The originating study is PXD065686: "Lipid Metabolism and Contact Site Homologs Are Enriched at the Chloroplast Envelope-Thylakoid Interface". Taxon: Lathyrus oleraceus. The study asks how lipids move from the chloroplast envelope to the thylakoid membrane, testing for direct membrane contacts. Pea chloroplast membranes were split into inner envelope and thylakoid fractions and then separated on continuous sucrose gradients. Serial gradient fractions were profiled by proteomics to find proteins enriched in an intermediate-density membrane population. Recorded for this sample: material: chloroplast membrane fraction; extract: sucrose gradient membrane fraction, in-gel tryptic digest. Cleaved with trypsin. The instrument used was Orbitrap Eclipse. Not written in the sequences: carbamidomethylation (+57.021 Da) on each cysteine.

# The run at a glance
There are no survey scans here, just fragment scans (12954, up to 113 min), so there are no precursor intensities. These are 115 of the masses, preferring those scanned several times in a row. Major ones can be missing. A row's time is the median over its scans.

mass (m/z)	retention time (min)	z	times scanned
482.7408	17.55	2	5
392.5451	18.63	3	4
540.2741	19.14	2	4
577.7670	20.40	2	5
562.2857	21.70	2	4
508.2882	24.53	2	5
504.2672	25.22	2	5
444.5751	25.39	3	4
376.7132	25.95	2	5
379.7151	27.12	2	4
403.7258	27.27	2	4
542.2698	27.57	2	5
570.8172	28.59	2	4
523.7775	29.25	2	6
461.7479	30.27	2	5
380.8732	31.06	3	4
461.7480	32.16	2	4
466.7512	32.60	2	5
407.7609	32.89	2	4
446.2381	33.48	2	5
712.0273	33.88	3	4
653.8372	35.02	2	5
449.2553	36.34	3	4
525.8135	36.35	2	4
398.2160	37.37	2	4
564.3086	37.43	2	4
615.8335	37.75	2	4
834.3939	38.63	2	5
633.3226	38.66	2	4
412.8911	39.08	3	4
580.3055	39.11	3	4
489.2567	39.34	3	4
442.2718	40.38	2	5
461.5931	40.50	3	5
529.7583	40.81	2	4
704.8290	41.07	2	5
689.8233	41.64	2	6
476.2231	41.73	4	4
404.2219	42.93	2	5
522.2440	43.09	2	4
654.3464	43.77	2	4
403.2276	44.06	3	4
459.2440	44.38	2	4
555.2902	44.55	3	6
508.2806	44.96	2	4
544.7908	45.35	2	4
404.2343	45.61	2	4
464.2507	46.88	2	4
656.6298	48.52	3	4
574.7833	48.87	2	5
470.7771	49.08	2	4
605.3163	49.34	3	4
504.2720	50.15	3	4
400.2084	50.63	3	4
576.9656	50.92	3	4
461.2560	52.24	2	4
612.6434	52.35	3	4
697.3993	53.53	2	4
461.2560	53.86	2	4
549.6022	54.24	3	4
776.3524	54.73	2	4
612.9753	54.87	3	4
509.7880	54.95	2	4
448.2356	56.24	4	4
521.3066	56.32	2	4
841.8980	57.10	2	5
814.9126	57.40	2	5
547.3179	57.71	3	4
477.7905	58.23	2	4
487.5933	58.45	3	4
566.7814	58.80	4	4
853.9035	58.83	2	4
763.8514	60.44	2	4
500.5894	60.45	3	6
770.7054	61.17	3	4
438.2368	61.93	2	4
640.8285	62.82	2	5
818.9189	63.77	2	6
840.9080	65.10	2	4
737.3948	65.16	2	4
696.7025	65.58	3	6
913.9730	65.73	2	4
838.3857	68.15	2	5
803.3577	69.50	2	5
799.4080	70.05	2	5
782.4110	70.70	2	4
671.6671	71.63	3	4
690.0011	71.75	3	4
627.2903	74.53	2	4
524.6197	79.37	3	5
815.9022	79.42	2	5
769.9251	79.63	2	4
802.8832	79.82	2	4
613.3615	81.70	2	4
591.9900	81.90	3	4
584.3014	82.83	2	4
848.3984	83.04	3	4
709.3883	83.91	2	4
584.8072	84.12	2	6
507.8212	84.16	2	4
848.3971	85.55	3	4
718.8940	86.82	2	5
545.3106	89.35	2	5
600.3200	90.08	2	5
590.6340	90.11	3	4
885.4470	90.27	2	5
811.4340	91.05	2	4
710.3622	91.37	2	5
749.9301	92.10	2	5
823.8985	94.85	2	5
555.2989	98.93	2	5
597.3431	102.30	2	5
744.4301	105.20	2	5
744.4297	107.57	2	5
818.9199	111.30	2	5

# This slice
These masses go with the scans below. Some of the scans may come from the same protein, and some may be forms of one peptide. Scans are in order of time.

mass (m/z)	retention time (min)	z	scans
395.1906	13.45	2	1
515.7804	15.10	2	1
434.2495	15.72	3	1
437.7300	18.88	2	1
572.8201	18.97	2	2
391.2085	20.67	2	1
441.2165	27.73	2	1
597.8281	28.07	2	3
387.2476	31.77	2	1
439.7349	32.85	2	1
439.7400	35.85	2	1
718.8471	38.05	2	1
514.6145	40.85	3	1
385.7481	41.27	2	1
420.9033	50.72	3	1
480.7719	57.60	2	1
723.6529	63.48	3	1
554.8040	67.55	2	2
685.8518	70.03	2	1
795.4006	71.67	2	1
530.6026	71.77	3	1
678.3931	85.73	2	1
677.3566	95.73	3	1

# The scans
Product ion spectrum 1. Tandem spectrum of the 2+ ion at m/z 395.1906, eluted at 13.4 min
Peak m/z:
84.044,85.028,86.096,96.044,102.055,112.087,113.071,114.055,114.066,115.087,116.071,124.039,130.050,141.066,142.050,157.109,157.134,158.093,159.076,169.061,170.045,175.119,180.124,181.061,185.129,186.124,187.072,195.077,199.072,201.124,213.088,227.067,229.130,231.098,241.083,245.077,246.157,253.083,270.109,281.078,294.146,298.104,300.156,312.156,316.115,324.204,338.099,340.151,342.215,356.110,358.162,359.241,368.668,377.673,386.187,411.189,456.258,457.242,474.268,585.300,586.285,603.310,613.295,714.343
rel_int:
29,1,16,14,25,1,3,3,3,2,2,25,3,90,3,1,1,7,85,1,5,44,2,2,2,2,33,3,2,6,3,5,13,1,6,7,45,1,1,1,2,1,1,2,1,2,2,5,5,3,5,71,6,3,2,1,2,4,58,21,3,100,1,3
Proposed sequence: GEEDLAR
Conf.: 0.99
From: Membrane-associated protein VIPP1, chloroplastic (VIPP1, Q03943)
Fragment ions: 84.044 (immonium E-H2O) | 86.096 (immonium L/I) | 102.055 (immonium E) | 112.087 (immonium R-NH3) | 157.109 (y1-H2O) | 157.134 (int LA-CO) | 158.093 (y1-NH3) | 159.076 (a2) | 169.061 (b2-H2O) | 175.119 (y1) | 185.129 (int LA) | 187.072 (b2) | 227.067 (int ED-H2O) | 229.130 (y2-NH3) | 245.077 (int ED) | 246.157 (y2) | 298.104 (b3-H2O) | 300.156 (int DLA) | 316.115 (b3) | 340.151 (int EDL-H2O) | 342.215 (y3-NH3) | 358.162 (int EDL) | 359.241 (y3) | 386.187 (precursor-H2O++) | 456.258 (y4-H2O) | 457.242 (y4-NH3) | 474.268 (y4) | 585.300 (y5-H2O) | 586.285 (y5-NH3) | 603.310 (y5) | 714.343 (y6-H2O)

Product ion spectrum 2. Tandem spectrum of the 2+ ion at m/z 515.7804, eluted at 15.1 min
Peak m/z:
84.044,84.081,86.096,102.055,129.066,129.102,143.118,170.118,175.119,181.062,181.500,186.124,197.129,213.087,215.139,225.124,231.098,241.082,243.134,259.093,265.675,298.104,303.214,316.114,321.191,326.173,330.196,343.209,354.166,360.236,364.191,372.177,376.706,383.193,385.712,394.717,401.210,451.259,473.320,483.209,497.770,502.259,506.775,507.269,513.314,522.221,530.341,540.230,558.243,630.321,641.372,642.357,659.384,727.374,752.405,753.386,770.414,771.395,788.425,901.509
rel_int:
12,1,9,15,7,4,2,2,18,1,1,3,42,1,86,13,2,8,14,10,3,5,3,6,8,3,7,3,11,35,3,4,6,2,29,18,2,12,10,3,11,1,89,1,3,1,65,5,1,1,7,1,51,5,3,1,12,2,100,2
Proposed sequence: EIEEGIGKR
Conf.: 0.99
From: Large ribosomal subunit protein uL29c (KIW84_071468, A0A9D4ZW27)
Fragment ions: 84.044 (immonium E-H2O) | 84.081 (immonium K-NH3) | 86.096 (immonium L/I) | 102.055 (a1) | 175.119 (y1) | 186.124 (int GK) | 215.139 (a2) | 225.124 (b2-H2O) | 231.098 (int EE-CO) | 241.082 (int EE-H2O) | 243.134 (b2) | 259.093 (int EE) | 265.675 (y5++) | 298.104 (int EEG-H2O) | 303.214 (y2) | 316.114 (int EEG) | 321.191 (y6-H2O++) | 330.196 (y6++) | 343.209 (y3-NH3) | 354.166 (b3-H2O) | 360.236 (y3) | 372.177 (b3) | 385.712 (y7-H2O++) | 394.717 (y7++) | 451.259 (y8++) | 473.320 (y4) | 483.209 (b4-H2O) | 506.775 (precursor-H2O++) | 507.269 (precursor-NH3++) | 513.314 (y5-NH3) | 530.341 (y5) | 540.230 (b5-H2O) | 558.243 (b5) | 641.372 (y6-H2O) | 642.357 (y6-NH3) | 659.384 (y6) | 770.414 (y7-H2O) | 771.395 (y7-NH3) | 788.425 (y7) | 901.509 (y8)

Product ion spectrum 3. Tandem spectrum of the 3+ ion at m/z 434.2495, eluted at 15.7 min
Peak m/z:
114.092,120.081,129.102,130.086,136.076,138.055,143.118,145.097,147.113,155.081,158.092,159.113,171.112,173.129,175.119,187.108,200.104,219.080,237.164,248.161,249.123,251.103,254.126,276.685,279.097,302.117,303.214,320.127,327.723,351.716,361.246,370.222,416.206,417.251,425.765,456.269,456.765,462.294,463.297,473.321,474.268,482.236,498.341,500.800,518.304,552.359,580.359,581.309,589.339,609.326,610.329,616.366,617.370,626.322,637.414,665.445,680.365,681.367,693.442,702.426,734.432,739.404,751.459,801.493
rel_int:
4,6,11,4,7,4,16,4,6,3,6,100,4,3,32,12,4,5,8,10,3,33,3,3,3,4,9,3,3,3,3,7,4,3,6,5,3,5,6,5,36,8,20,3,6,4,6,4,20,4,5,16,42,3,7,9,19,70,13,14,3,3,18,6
Proposed sequence: QATAQVLASQKR
Conf.: 0.99
From: Membrane-associated protein VIPP1, chloroplastic (VIPP1, Q03943)
Fragment ions: 158.092 (y1-NH3) | 175.119 (y1) | 200.104 (b2) | 303.214 (y2) | 351.716 (y6++) | 456.269 (y8-H2O++) | 456.765 (y8-NH3++) | 482.236 (b5-H2O) | 500.800 (y9++) | 518.304 (y4) | 581.309 (b6-H2O) | 589.339 (y5) | 702.426 (y6) | 801.493 (y7)
Apparently also in the isolation window: SVAM[Oxidation]TITK [z=2] - 147.113 (y1) | 187.108 (b2) | 248.161 (y2) | 361.246 (y3) | 462.294 (y4) | 609.326 (y5) | 680.365 (y6)

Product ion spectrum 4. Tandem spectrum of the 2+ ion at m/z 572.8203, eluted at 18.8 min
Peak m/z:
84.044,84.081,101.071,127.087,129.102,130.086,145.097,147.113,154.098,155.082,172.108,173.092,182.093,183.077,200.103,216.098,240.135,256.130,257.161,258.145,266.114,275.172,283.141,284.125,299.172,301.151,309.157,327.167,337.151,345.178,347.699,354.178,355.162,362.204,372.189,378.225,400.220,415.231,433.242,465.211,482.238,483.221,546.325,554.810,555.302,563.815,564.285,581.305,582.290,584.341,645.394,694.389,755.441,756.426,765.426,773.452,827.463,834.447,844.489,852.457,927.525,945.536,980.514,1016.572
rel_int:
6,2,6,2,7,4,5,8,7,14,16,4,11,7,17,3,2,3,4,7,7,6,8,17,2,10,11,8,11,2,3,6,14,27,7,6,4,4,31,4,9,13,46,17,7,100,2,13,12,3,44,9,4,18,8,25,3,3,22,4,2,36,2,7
Compared with scan 3, this peptide measures about 156.10 Da lighter. Shared peaks include that scan's b2. Shifted by that mass: that scan's y2 to 147.113 (y1 here), y4 to 362.204 (y3 here), y5 to 433.242 (y4 here), y6 to 546.325 (y5 here), y7 to 645.394 (y6 here).
Proposed sequence: QATAQVLASQK
Conf.: 0.99
From: Membrane-associated protein VIPP1, chloroplastic (VIPP1, Q03943)
Fragment ions: 84.044 (immonium Q-NH3) | 84.081 (immonium K-NH3) | 101.071 (a1) | 129.102 (y1-H2O) | 130.086 (y1-NH3) | 145.097 (int AT-CO) | 147.113 (y1) | 155.082 (int AT-H2O) | 172.108 (a2) | 173.092 (int AT) | 182.093 (b2-H2O) | 183.077 (b2-NH3) | 200.103 (b2) | 216.098 (int SQ) | 257.161 (y2-H2O) | 258.145 (y2-NH3) | 275.172 (y2) | 283.141 (b3-H2O) | 284.125 (b3-NH3) | 299.172 (int AQV) | 301.151 (b3) | 345.178 (y3-NH3) | 354.178 (b4-H2O) | 355.162 (b4-NH3) | 362.204 (y3) | 372.189 (b4) | 378.225 (y7-H2O++) | 400.220 (int TAQV) | 415.231 (y4-H2O) | 433.242 (y4) | 482.238 (b5-H2O) | 483.221 (b5-NH3) | 546.325 (y5) | 563.815 (precursor-H2O++) | 581.305 (b6-H2O) | 582.290 (b6-NH3) | 645.394 (y6) | 694.389 (b7-H2O) | 755.441 (y7-H2O) | 756.426 (y7-NH3) | 765.426 (b8-H2O) | 773.452 (y7) | 827.463 (y8-NH3) | 844.489 (y8) | 852.457 (b9-H2O) | 927.525 (y9-H2O) | 945.536 (y9) | 980.514 (b10-H2O) | 1016.572 (y10)

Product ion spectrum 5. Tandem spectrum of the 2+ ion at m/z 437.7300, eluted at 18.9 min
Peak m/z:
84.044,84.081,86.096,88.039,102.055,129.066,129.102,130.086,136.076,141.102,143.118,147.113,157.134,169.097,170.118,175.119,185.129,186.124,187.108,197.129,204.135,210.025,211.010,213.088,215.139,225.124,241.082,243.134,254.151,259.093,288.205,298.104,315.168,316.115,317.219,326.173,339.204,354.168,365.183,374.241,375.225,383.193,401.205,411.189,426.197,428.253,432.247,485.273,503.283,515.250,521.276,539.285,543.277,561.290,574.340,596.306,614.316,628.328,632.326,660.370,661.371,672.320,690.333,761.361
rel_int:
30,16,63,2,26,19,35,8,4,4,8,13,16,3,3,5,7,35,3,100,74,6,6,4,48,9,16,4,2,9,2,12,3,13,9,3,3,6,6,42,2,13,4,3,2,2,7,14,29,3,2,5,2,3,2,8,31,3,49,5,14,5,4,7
Compared with scan 2, the neutral mass is about 156.10 Da lighter. Shared peaks include that scan's b2. Shifted by that mass: that scan's y2 to 147.113 (y1 here), y3 to 204.135 (y2 here), y4 to 317.219 (y3 here), y5 to 374.241 (y4 here), y6 to 503.283 (y5 here).
Proposed sequence: EIEEGIGK
Conf.: 0.99
From: Large ribosomal subunit protein uL29c (KIW84_071468, A0A9D4ZW27)
Fragment ions: 84.044 (immonium E-H2O) | 84.081 (immonium K-NH3) | 86.096 (immonium L/I) | 102.055 (a1) | 129.102 (y1-H2O) | 130.086 (y1-NH3) | 147.113 (y1) | 186.124 (y2-H2O) | 187.108 (y2-NH3) | 204.135 (y2) | 215.139 (a2) | 225.124 (b2-H2O) | 241.082 (int EE-H2O) | 243.134 (b2) | 259.093 (int EE) | 298.104 (int EEG-H2O) | 316.115 (int EEG) | 317.219 (y3) | 354.168 (b3-H2O) | 374.241 (y4) | 485.273 (y5-H2O) | 503.283 (y5) | 614.316 (y6-H2O) | 632.326 (y6)

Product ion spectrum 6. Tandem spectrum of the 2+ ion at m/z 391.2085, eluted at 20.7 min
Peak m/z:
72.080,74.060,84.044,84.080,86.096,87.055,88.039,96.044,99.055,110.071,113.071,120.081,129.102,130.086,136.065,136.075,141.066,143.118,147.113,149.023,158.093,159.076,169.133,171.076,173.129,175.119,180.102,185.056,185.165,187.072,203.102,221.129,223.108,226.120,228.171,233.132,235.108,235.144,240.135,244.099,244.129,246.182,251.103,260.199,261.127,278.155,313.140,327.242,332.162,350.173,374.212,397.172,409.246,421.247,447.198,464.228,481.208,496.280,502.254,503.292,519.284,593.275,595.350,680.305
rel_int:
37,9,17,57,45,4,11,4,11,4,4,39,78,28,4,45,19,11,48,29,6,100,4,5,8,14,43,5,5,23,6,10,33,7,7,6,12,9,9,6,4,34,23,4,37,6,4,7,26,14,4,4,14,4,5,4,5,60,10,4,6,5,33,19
Proposed sequence: DAVSYVK
Conf.: 0.98
From: Tic22-like family protein (KIW84_012783, A0A9D5BIU7)
Fragment ions: 72.080 (immonium V) | 84.080 (immonium K-NH3) | 88.039 (a1) | 129.102 (y1-H2O) | 130.086 (y1-NH3) | 136.075 (immonium Y) | 147.113 (y1) | 159.076 (a2) | 187.072 (b2) | 228.171 (y2-H2O) | 246.182 (y2) | 332.162 (int VSY-H2O) | 350.173 (int VSY) | 409.246 (y3) | 496.280 (y4) | 595.350 (y5)

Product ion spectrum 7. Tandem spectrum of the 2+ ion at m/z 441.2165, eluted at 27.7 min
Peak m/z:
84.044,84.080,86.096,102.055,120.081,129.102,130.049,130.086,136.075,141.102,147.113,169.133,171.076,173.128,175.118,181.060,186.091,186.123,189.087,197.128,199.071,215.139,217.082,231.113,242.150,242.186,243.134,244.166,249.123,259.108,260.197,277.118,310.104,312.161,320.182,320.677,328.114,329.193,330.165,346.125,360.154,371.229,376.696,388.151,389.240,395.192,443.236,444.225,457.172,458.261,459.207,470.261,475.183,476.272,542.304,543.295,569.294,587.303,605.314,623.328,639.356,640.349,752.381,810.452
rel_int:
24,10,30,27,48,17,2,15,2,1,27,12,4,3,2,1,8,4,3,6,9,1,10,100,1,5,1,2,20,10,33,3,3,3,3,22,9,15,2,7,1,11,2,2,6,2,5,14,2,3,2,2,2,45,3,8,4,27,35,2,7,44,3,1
Proposed sequence: EFESELK
Conf.: 0.99
From: Sec-independent protein translocase protein TATA, chloroplastic (KIW84_030328, A0A9D5AZ57)
Fragment ions: 84.044 (immonium E-H2O) | 84.080 (immonium K-NH3) | 86.096 (immonium L/I) | 102.055 (a1) | 120.081 (immonium F) | 129.102 (y1-H2O) | 130.086 (y1-NH3) | 147.113 (y1) | 189.087 (int ES-CO) | 199.071 (int ES-H2O) | 215.139 (int EL-CO) | 217.082 (int ES) | 242.186 (y2-H2O) | 243.134 (int EL) | 249.123 (a2) | 259.108 (b2-H2O) | 260.197 (y2) | 277.118 (b2) | 328.114 (int ESE-H2O) | 330.165 (int SEL) | 346.125 (int ESE) | 371.229 (y3-H2O) | 376.696 (y6++) | 388.151 (b3-H2O) | 389.240 (y3) | 458.261 (y4-H2O) | 459.207 (int ESEL) | 475.183 (b4-H2O) | 476.272 (y4) | 587.303 (y5-H2O) | 605.314 (y5) | 752.381 (y6)

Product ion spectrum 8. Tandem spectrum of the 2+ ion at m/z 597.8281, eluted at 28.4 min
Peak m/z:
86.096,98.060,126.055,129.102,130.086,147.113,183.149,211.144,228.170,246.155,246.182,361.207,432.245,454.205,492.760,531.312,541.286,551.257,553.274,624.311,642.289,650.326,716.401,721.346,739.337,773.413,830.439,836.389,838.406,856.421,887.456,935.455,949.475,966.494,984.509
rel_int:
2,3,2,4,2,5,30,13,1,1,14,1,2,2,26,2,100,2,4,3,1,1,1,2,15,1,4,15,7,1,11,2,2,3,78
Proposed sequence: LPPGGGGQVADVK
Conf.: 0.99
From: ABC transporter B member 25 (KIW84_021583, A0A9D4Y885)
Fragment ions: 86.096 (immonium L/I) | 129.102 (y1-H2O) | 130.086 (y1-NH3) | 147.113 (y1) | 183.149 (a2) | 211.144 (b2) | 228.170 (y2-H2O) | 246.182 (y2) | 361.207 (y3) | 432.245 (y4) | 454.205 (int PGGGGQ) | 492.760 (y11++) | 531.312 (y5) | 541.286 (y12++) | 716.401 (y7) | 773.413 (y8) | 830.439 (y9) | 887.456 (y10) | 949.475 (b11) | 966.494 (y11-H2O) | 984.509 (y11)

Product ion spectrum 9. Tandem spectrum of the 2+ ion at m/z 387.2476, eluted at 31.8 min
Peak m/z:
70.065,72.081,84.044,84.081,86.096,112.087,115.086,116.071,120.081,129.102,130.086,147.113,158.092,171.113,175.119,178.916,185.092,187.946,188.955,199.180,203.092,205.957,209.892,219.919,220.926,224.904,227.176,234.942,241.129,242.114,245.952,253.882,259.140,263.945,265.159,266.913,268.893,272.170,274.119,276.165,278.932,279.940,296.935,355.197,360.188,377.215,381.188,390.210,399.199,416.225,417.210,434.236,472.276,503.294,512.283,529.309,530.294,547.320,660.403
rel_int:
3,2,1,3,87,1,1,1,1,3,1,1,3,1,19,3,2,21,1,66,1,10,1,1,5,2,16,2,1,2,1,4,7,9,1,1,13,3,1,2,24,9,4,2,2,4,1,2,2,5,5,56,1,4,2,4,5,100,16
Proposed sequence: LLIGTTR
Conf.: 0.99
From: Amine oxidase domain-containing protein (KIW84_015059, A0A9D5BPR0)
Fragment ions: 86.096 (immonium L/I) | 112.087 (immonium R-NH3) | 158.092 (y1-NH3) | 171.113 (int IG) | 175.119 (y1) | 199.180 (a2) | 227.176 (b2) | 259.140 (y2-NH3) | 265.159 (y5-H2O++) | 276.165 (y2) | 360.188 (y3-NH3) | 377.215 (y3) | 416.225 (y4-H2O) | 417.210 (y4-NH3) | 434.236 (y4) | 529.309 (y5-H2O) | 530.294 (y5-NH3) | 547.320 (y5) | 660.403 (y6)

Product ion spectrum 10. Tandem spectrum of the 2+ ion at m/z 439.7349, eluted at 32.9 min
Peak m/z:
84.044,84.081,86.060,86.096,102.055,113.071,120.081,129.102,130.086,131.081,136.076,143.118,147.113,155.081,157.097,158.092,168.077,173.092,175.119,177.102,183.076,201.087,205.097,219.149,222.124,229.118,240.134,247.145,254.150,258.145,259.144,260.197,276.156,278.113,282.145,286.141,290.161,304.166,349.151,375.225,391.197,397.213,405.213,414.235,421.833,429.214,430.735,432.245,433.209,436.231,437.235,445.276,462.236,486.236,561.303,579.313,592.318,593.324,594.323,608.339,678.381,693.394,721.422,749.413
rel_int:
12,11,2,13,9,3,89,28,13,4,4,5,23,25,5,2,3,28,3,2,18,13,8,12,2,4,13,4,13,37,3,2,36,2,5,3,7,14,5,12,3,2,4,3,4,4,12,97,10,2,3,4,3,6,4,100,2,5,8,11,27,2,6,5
Proposed sequence: EAVFGVEK
Conf.: 0.99
From: Chaperone protein dnaJ A6 (KIW84_052724, A0A9D4WQT0)
Fragment ions: 84.044 (immonium E-H2O) | 84.081 (immonium K-NH3) | 102.055 (a1) | 120.081 (immonium F) | 129.102 (y1-H2O) | 130.086 (y1-NH3) | 147.113 (y1) | 157.097 (int GV) | 173.092 (a2) | 177.102 (int FG-CO) | 183.076 (b2-H2O) | 201.087 (b2) | 205.097 (int FG) | 219.149 (int VF-CO) | 229.118 (int VE) | 247.145 (int VF) | 258.145 (y2-H2O) | 276.156 (y2) | 282.145 (b3-H2O) | 286.141 (int GVE) | 290.161 (y5++) | 304.166 (int VFG) | 375.225 (y3) | 414.235 (y4-H2O) | 429.214 (b4-H2O) | 432.245 (y4) | 433.209 (int FGVE) | 486.236 (b5-H2O) | 561.303 (y5-H2O) | 579.313 (y5) | 678.381 (y6) | 749.413 (y7)

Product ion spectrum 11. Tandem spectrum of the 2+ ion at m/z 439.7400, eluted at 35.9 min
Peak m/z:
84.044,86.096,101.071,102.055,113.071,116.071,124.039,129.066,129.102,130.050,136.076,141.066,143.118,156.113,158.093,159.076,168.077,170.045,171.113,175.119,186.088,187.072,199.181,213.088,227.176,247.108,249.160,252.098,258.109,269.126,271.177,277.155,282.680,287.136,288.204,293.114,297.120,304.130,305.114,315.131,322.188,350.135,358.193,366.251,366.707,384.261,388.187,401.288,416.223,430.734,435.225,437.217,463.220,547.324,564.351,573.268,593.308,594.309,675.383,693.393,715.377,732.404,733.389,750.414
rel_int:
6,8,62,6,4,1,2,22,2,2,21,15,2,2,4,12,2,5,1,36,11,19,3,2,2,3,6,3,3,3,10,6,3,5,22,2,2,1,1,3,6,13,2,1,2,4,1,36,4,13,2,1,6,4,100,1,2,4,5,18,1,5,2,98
Proposed sequence: GAGEYLIR
Conf.: 0.99
From: Iron-sulfur cluster biosynthesis family protein (KIW84_035019, A0A9D4Y1R8)
Fragment ions: 84.044 (immonium E-H2O) | 86.096 (immonium L/I) | 101.071 (a2) | 102.055 (immonium E) | 129.066 (b2) | 136.076 (immonium Y) | 158.093 (a3) | 159.076 (int GE-CO) | 168.077 (b3-H2O) | 175.119 (y1) | 186.088 (b3) | 187.072 (int GE) | 199.181 (int LI-CO) | 227.176 (int LI) | 249.160 (int YL-CO) | 258.109 (int AGE) | 271.177 (y2-NH3) | 277.155 (int YL) | 282.680 (y4++) | 287.136 (a4) | 288.204 (y2) | 293.114 (int EY) | 297.120 (b4-H2O) | 315.131 (b4) | 350.135 (int GEY) | 366.707 (y6-H2O++) | 384.261 (y3-NH3) | 401.288 (y3) | 430.734 (precursor-H2O++) | 463.220 (int GEYL) | 547.324 (y4-NH3) | 564.351 (y4) | 573.268 (b6-H2O) | 675.383 (y5-H2O) | 693.393 (y5) | 732.404 (y6-H2O) | 733.389 (y6-NH3) | 750.414 (y6)

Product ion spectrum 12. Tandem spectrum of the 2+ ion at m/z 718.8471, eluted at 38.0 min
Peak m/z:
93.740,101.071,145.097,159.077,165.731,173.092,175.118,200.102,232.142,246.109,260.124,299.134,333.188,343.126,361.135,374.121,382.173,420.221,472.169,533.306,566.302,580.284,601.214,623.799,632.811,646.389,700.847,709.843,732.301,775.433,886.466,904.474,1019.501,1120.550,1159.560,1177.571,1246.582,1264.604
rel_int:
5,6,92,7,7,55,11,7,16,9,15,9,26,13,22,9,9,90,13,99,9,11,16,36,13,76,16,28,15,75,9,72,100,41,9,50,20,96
Proposed sequence: TASGTDEEILSTGR
Conf.: 0.99
From: Protein SUPPRESSOR OF QUENCHING 1 (KIW84_030628, A0A9D4XT53)
Fragment ions: 145.097 (a2) | 159.077 (int AS) | 173.092 (b2) | 175.118 (y1) | 232.142 (y2) | 246.109 (int SGT) | 260.124 (b3) | 299.134 (b4-H2O) | 333.188 (y3) | 361.135 (int SGTD) | 374.121 (int DEE) | 420.221 (y4) | 533.306 (y5) | 580.284 (y11-H2O++) | 623.799 (y12-H2O++) | 632.811 (y12++) | 646.389 (y6) | 709.843 (precursor-H2O++) | 775.433 (y7) | 886.466 (y8-H2O) | 904.474 (y8) | 1019.501 (y9) | 1120.550 (y10) | 1159.560 (y11-H2O) | 1177.571 (y11) | 1246.582 (y12-H2O) | 1264.604 (y12)

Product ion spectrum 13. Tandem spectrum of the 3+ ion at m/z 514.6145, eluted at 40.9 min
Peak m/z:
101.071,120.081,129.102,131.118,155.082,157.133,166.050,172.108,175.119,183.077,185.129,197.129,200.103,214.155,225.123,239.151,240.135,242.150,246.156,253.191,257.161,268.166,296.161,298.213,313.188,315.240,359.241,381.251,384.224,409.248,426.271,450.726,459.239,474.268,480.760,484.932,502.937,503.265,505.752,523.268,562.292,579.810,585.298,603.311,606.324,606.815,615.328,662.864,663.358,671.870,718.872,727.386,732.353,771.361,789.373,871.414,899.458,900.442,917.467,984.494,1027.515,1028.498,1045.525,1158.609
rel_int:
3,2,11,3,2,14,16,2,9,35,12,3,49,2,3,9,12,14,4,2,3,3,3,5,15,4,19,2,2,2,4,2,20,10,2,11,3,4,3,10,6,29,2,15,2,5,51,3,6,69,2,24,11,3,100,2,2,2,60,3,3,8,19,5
Compared with scan 1, this peptide measures about 752.46 Da heavier. Recurring here: scan 1's y1, y2, y3, y4 and y5.
Proposed sequence: AQLALQKGEEDLAR
Conf.: 0.99
From: Membrane-associated protein VIPP1, chloroplastic (VIPP1, Q03943)
Fragment ions: 101.071 (immonium Q) | 157.133 (int LA-CO) | 172.108 (a2) | 175.119 (y1) | 183.077 (b2-NH3) | 185.129 (int LA) | 200.103 (b2) | 214.155 (int QL-CO) | 242.150 (int QL) | 246.156 (y2) | 257.161 (int QK) | 296.161 (b3-NH3) | 298.213 (int LAL) | 313.188 (b3) | 359.241 (y3) | 384.224 (b4) | 426.271 (int QLAL) | 450.726 (y8-NH3++) | 459.239 (y8++) | 474.268 (y4) | 523.268 (y9++) | 579.810 (y10++) | 585.298 (y5-H2O) | 603.311 (y5) | 606.324 (y11-H2O++) | 606.815 (y11-NH3++) | 615.328 (y11++) | 662.864 (y12-H2O++) | 663.358 (y12-NH3++) | 671.870 (y12++) | 727.386 (y13-NH3++) | 732.353 (y6) | 771.361 (y7-H2O) | 789.373 (y7) | 899.458 (y8-H2O) | 900.442 (y8-NH3) | 917.467 (y8) | 1027.515 (y9-H2O) | 1028.498 (y9-NH3) | 1045.525 (y9) | 1158.609 (y10)

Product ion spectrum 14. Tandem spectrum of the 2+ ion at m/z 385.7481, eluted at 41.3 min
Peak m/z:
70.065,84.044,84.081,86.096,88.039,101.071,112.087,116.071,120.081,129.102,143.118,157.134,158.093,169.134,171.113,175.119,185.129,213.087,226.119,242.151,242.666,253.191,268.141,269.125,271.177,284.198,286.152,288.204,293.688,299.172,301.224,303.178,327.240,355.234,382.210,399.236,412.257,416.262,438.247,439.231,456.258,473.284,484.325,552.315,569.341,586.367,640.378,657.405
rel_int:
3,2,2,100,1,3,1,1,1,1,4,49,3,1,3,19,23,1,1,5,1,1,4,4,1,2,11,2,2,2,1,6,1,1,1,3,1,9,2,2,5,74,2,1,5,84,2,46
Proposed sequence: LALGLQR
Conf.: 0.99
From: ABC transporter I member 11 (KIW84_035469, A0A9D4Y1D5)
Fragment ions: 84.044 (immonium Q-NH3) | 86.096 (immonium L/I) | 101.071 (immonium Q) | 112.087 (immonium R-NH3) | 143.118 (int LG-CO) | 157.134 (a2) | 158.093 (y1-NH3) | 171.113 (int LG) | 175.119 (y1) | 185.129 (b2) | 242.151 (int LQ) | 284.198 (int LGL) | 286.152 (y2-NH3) | 293.688 (y5++) | 299.172 (int GLQ) | 303.178 (y2) | 327.240 (a4) | 355.234 (b4) | 399.236 (y3-NH3) | 412.257 (int LGLQ) | 416.262 (y3) | 456.258 (y4-NH3) | 473.284 (y4) | 569.341 (y5-NH3) | 586.367 (y5) | 640.378 (y6-NH3) | 657.405 (y6)

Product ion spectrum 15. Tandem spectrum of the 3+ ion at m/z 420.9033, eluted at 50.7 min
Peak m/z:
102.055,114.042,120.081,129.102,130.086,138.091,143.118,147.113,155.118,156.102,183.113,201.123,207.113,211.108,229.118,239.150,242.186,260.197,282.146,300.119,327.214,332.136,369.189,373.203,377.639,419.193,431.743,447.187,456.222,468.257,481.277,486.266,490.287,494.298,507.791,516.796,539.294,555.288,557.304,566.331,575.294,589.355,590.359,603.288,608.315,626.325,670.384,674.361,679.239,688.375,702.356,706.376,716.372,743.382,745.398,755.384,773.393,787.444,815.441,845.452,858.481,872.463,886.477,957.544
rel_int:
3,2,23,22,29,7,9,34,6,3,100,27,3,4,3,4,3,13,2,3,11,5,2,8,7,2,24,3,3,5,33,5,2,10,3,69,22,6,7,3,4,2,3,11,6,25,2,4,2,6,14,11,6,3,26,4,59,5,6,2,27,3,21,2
Proposed sequence: EVAVRPDSFIK
Conf.: 0.99
From: Iron-sulfur cluster biosynthesis family protein (KIW84_035019, A0A9D4Y1R8)
Fragment ions: 102.055 (a1) | 120.081 (immonium F) | 129.102 (y1-H2O) | 130.086 (y1-NH3) | 147.113 (y1) | 201.123 (a2) | 211.108 (b2-H2O) | 229.118 (b2) | 242.186 (y2-H2O) | 260.197 (y2) | 282.146 (b3-H2O) | 300.119 (int PDS) | 327.214 (int AVR) | 369.189 (int RPD) | 431.743 (y7++) | 447.187 (int PDSF) | 456.222 (int RPDS) | 468.257 (int VRPD) | 481.277 (y8++) | 494.298 (y4) | 507.791 (y9-H2O++) | 516.796 (y9++) | 566.331 (y10++) | 706.376 (y6) | 845.452 (y7-NH3)
Apparently also in the isolation window: TRVEAIVETIK [z=3] - 486.266 (b4) | 490.287 (y4) | 557.304 (b5) | 589.355 (y5) | 670.384 (b6)

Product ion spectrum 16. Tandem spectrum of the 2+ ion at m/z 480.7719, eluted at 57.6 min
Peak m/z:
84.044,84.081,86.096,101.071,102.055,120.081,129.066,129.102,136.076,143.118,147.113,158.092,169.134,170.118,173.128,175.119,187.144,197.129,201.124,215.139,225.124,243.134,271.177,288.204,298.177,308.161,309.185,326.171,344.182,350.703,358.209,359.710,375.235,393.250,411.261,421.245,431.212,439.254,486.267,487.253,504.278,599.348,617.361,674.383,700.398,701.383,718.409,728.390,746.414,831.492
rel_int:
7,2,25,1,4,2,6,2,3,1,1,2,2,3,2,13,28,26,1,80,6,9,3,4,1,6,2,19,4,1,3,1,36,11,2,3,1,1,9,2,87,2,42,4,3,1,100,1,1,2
Proposed sequence: EITLESLR
Conf.: 0.99
From: ABC transporter B member 25 (KIW84_021583, A0A9D4Y885)
Fragment ions: 84.044 (immonium E-H2O) | 86.096 (immonium L/I) | 102.055 (a1) | 158.092 (y1-NH3) | 173.128 (int SL-CO) | 175.119 (y1) | 201.124 (int SL) | 215.139 (a2) | 225.124 (b2-H2O) | 243.134 (b2) | 271.177 (y2-NH3) | 288.204 (y2) | 309.185 (y5++) | 326.171 (b3-H2O) | 344.182 (b3) | 350.703 (y6-H2O++) | 358.209 (y3-NH3) | 359.710 (y6++) | 375.235 (y3) | 431.212 (int TLES) | 439.254 (b4-H2O) | 486.267 (y4-H2O) | 487.253 (y4-NH3) | 504.278 (y4) | 599.348 (y5-H2O) | 617.361 (y5) | 700.398 (y6-H2O) | 701.383 (y6-NH3) | 718.409 (y6) | 831.492 (y7)

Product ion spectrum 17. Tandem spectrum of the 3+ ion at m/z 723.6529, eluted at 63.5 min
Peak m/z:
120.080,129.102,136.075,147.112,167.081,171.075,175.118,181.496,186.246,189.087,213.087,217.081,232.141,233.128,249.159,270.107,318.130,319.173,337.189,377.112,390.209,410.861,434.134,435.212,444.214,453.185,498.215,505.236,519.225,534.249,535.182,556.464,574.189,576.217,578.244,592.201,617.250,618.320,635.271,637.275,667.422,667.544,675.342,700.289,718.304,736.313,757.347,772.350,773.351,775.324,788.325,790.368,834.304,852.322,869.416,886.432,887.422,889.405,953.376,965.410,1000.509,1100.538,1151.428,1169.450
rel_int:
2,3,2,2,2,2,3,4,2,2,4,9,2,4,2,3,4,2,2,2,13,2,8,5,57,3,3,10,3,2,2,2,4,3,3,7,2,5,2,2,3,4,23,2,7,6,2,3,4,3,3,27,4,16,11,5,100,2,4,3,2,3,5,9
Proposed sequence: no peptide assigned

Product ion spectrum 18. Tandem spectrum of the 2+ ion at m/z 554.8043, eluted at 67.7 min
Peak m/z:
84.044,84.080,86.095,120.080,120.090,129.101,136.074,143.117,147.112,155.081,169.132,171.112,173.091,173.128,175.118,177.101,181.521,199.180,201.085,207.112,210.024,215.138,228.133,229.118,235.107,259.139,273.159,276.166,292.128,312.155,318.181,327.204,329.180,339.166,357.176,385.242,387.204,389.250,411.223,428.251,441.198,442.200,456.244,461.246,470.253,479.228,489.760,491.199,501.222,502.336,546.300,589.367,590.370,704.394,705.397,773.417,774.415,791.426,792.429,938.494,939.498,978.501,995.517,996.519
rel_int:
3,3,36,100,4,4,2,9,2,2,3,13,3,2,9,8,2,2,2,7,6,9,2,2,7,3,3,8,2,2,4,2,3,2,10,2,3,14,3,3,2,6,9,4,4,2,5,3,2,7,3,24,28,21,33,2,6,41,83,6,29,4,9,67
Proposed sequence: LGFSDSIITR
Conf.: 0.99
From: Amine oxidase domain-containing protein (KIW84_015059, A0A9D5BPR0)
Fragment ions: 86.095 (immonium L/I) | 120.080 (immonium F) | 143.117 (a2) | 171.112 (b2) | 175.118 (y1) | 207.112 (int FS-CO) | 215.138 (int IT) | 235.107 (int FS) | 259.139 (y2-NH3) | 276.166 (y2) | 292.128 (int GFS) | 318.181 (b3) | 387.204 (b4-H2O) | 389.250 (y3) | 502.336 (y4) | 589.367 (y5) | 704.394 (y6) | 773.417 (y7-H2O) | 791.426 (y7) | 938.494 (y8) | 995.517 (y9)

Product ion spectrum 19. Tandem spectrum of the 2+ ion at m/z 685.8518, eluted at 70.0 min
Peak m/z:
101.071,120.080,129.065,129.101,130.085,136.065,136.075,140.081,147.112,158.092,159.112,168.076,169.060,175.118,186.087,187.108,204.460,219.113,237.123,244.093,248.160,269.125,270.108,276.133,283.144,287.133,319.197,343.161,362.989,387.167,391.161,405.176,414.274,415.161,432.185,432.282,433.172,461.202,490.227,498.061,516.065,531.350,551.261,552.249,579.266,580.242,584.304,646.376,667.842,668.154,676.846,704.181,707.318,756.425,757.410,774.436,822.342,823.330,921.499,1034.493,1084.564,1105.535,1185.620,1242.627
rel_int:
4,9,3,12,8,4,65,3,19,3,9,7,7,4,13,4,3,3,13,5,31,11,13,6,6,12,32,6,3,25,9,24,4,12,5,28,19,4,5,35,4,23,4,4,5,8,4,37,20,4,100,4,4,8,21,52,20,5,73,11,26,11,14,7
Proposed sequence: QGTYFQDVLATK
Conf.: 0.99
From: Uncharacterized protein (KIW84_076883, A0A9D4VZG8)
Fragment ions: 101.071 (a1) | 120.080 (immonium F) | 129.101 (y1-H2O) | 130.085 (y1-NH3) | 136.075 (immonium Y) | 147.112 (y1) | 158.092 (a2) | 168.076 (b2-H2O) | 169.060 (b2-NH3) | 186.087 (b2) | 244.093 (int QD) | 248.160 (y2) | 269.125 (b3-H2O) | 270.108 (b3-NH3) | 276.133 (int FQ) | 287.133 (b3) | 319.197 (y3) | 343.161 (int QDV) | 391.161 (int FQD) | 414.274 (y4-H2O) | 432.185 (b4-H2O) | 432.282 (y4) | 433.172 (b4-NH3) | 490.227 (int FQDV) | 531.350 (y5) | 580.242 (b5-NH3) | 584.304 (y10-H2O++) | 646.376 (y6) | 676.846 (precursor-H2O++) | 707.318 (b6-H2O) | 756.425 (y7-H2O) | 757.410 (y7-NH3) | 774.436 (y7) | 822.342 (b7-H2O) | 823.330 (b7-NH3) | 921.499 (y8) | 1034.493 (b9-H2O) | 1084.564 (y9) | 1105.535 (b10-H2O) | 1185.620 (y10) | 1242.627 (y11)

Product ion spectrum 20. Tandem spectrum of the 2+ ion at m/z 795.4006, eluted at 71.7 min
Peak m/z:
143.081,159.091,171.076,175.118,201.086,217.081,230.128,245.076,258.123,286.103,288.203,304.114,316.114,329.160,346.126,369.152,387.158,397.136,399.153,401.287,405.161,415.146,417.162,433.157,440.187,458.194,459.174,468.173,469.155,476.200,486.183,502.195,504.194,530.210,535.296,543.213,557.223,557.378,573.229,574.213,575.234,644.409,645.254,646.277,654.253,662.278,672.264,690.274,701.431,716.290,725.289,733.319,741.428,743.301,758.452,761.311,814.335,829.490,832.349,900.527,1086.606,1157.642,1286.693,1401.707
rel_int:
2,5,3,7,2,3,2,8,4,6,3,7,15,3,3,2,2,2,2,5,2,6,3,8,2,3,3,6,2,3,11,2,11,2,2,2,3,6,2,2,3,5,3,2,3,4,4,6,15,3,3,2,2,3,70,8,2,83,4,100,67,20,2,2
Proposed sequence: STDEAWAAGGSGVLLR
Conf.: 0.99
From: Photosynthesis system II assembly factor Ycf48/Hcf136-like domain-containing protein (KIW84_074030, A0A9D4ZY36)
Fragment ions: 143.081 (int AA) | 159.091 (immonium W) | 171.076 (b2-H2O) | 175.118 (y1) | 201.086 (int EA) | 217.081 (int TD) | 230.128 (int AW-CO) | 245.076 (int DE) | 258.123 (int AW) | 286.103 (b3-H2O) | 288.203 (y2) | 304.114 (b3) | 316.114 (int DEA) | 329.160 (int AWA) | 346.126 (int TDE) | 401.287 (y3) | 405.161 (a4) | 415.146 (b4-H2O) | 417.162 (int TDEA) | 433.157 (b4) | 476.200 (a5) | 486.183 (b5-H2O) | 502.195 (int DEAW) | 504.194 (b5) | 535.296 (y11-NH3++) | 557.378 (y5) | 644.409 (y6) | 662.278 (a6) | 672.264 (b6-H2O) | 690.274 (b6) | 701.431 (y7) | 733.319 (a7) | 741.428 (y8-NH3) | 743.301 (b7-H2O) | 758.452 (y8) | 761.311 (b7) | 814.335 (b8-H2O) | 829.490 (y9) | 832.349 (b8) | 900.527 (y10) | 1086.606 (y11) | 1157.642 (y12) | 1286.693 (y13) | 1401.707 (y14)

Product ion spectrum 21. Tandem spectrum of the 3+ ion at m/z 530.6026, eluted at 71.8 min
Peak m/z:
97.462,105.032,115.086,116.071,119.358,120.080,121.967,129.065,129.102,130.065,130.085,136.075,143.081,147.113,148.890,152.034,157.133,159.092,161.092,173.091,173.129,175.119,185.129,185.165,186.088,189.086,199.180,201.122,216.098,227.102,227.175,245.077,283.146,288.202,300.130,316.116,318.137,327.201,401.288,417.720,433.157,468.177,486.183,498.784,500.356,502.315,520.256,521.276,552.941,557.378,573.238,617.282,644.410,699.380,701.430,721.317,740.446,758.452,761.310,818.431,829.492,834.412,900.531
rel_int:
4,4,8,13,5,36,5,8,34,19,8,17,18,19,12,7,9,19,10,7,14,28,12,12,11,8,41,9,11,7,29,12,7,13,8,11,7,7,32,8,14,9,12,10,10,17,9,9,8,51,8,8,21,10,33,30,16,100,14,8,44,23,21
Same neutral mass as scan 20, in a different charge state and at about the same time. Recurring here: that scan's y2, y3, y5, y6, y7, y8, y9 and y10.
Proposed sequence: STDEAWAAGGSGVLLR
Conf.: 0.99
From: Photosynthesis system II assembly factor Ycf48/Hcf136-like domain-containing protein (KIW84_074030, A0A9D4ZY36)
Fragment ions: 115.086 (int AA-CO) | 129.065 (int AG) | 143.081 (int AA) | 159.092 (immonium W) | 161.092 (a2) | 175.119 (y1) | 186.088 (int AGG) | 189.086 (b2) | 199.180 (int LL-CO) | 227.175 (int LL) | 245.077 (int DE) | 288.202 (y2) | 316.116 (int DEA) | 401.288 (y3) | 433.157 (b4) | 486.183 (b5-H2O) | 500.356 (y4) | 557.378 (y5) | 644.410 (y6) | 701.430 (y7) | 740.446 (y8-H2O) | 758.452 (y8) | 761.310 (b7) | 829.492 (y9) | 900.531 (y10)

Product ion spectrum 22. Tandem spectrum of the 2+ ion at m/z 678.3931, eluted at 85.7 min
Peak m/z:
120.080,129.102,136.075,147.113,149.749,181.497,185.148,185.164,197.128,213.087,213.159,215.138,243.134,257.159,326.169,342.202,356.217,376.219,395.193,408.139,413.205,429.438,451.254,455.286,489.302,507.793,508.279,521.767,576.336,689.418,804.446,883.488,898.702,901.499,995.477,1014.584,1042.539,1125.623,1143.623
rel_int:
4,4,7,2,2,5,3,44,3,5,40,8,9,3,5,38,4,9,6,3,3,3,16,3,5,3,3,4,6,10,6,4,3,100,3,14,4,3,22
Proposed sequence: VLELPDISLTQK
Conf.: 0.99
From: Iron-sulfur cluster biosynthesis family protein (KIW84_035019, A0A9D4Y1R8)
Fragment ions: 129.102 (y1-H2O) | 147.113 (y1) | 185.164 (a2) | 197.128 (int LT-H2O) | 213.087 (int PD) | 213.159 (b2) | 215.138 (int LT) | 243.134 (int LE) | 257.159 (y2-H2O) | 326.169 (int LPD) | 342.202 (b3) | 356.217 (int LEL) | 376.219 (y3) | 413.205 (int PDIS) | 451.254 (y8++) | 455.286 (b4) | 489.302 (y4) | 507.793 (y9++) | 576.336 (y5) | 689.418 (y6) | 804.446 (y7) | 883.488 (y8-H2O) | 901.499 (y8) | 1014.584 (y9) | 1125.623 (y10-H2O) | 1143.623 (y10)

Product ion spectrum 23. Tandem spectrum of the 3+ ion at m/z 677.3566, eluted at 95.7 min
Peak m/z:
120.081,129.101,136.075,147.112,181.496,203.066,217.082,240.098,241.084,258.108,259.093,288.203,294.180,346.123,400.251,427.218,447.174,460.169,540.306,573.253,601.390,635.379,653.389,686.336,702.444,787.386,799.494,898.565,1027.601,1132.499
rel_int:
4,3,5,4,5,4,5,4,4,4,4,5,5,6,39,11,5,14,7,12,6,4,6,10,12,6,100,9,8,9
Proposed sequence: SDEQILTSEEVPTIDLLK
Conf.: 0.99
From: Amine oxidase domain-containing protein (KIW84_015059, A0A9D5BPR0)
Fragment ions: 129.101 (y1-H2O) | 147.112 (y1) | 203.066 (b2) | 217.082 (int SE) | 240.098 (int EQ-H2O) | 241.084 (int EE-H2O) | 258.108 (int EQ) | 259.093 (int EE) | 346.123 (int SEE) | 400.251 (y7++) | 427.218 (int EVPT) | 447.174 (int TSEE) | 460.169 (b4) | 540.306 (int PTIDL) | 573.253 (b5) | 601.390 (y5) | 653.389 (int PTIDLL) | 686.336 (b6) | 702.444 (y6) | 787.386 (b7) | 799.494 (y7) | 898.565 (y8) | 1027.601 (y9) | 1132.499 (b10)

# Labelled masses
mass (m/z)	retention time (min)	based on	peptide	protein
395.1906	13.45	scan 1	GEEDLAR	VIPP1
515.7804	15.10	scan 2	EIEEGIGKR	Large ribosomal subunit protein uL29c (A0A9D4ZW27)
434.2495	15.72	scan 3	QATAQVLASQKR	VIPP1
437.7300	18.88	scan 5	EIEEGIGK	Large ribosomal subunit protein uL29c (A0A9D4ZW27)
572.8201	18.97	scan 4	QATAQVLASQK	VIPP1
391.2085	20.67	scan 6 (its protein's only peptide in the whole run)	DAVSYVK	Tic22-like family protein (A0A9D5BIU7) (rests on one peptide)
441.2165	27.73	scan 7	EFESELK	Sec-independent protein translocase protein TATA, chloroplastic (A0A9D5AZ57)
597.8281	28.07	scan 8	LPPGGGGQVADVK	ABC transporter B member 25 (A0A9D4Y885)
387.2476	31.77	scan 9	LLIGTTR	Amine oxidase domain-containing protein (A0A9D5BPR0)
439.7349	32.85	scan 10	EAVFGVEK	Chaperone protein dnaJ A6 (A0A9D4WQT0)
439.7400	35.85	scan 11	GAGEYLIR	Iron-sulfur cluster biosynthesis family protein (A0A9D4Y1R8)
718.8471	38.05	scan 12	TASGTDEEILSTGR	Protein SUPPRESSOR OF QUENCHING 1 (A0A9D4XT53)
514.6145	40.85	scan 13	AQLALQKGEEDLAR	VIPP1
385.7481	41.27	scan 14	LALGLQR	ABC transporter I member 11 (A0A9D4Y1D5)
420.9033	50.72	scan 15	EVAVRPDSFIK	Iron-sulfur cluster biosynthesis family protein (A0A9D4Y1R8)
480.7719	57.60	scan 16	EITLESLR	ABC transporter B member 25 (A0A9D4Y885)
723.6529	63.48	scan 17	unknown	-
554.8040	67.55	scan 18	LGFSDSIITR	Amine oxidase domain-containing protein (A0A9D5BPR0)
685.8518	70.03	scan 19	QGTYFQDVLATK	Uncharacterized protein (A0A9D4VZG8)
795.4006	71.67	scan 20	STDEAWAAGGSGVLLR	Photosynthesis system II assembly factor Ycf48/Hcf136-like domain-containing protein (A0A9D4ZY36)
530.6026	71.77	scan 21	STDEAWAAGGSGVLLR	Photosynthesis system II assembly factor Ycf48/Hcf136-like domain-containing protein (A0A9D4ZY36)
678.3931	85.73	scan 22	VLELPDISLTQK	Iron-sulfur cluster biosynthesis family protein (A0A9D4Y1R8)
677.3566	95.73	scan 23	SDEQILTSEEVPTIDLLK	Amine oxidase domain-containing protein (A0A9D5BPR0)

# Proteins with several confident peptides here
- Scans 1, 3, 4 and 13: 4 peptides of Membrane-associated protein VIPP1, chloroplastic (VIPP1, Q03943). These scans cover residues 105-116 and 135-148 of its 323 residues.
- Scans 2 and 5: 2 peptides of Large ribosomal subunit protein uL29c (KIW84_071468, A0A9D4ZW27). These scans cover residues 118-126 of its 166 residues.
- Scans 8 and 16: 2 peptides of ABC transporter B member 25 (KIW84_021583, A0A9D4Y885). These scans cover residues 117-129 and 548-555 of its 732 residues.
- Scans 9, 18 and 23: 3 peptides of Amine oxidase domain-containing protein (KIW84_015059, A0A9D5BPR0). These scans cover residues 160-166, 173-190 and 192-201 of its 330 residues.
- Scans 11, 15 and 22: 3 peptides of Iron-sulfur cluster biosynthesis family protein (KIW84_035019, A0A9D4Y1R8). These scans cover residues 158-165, 397-407 and 454-465 of its 512 residues.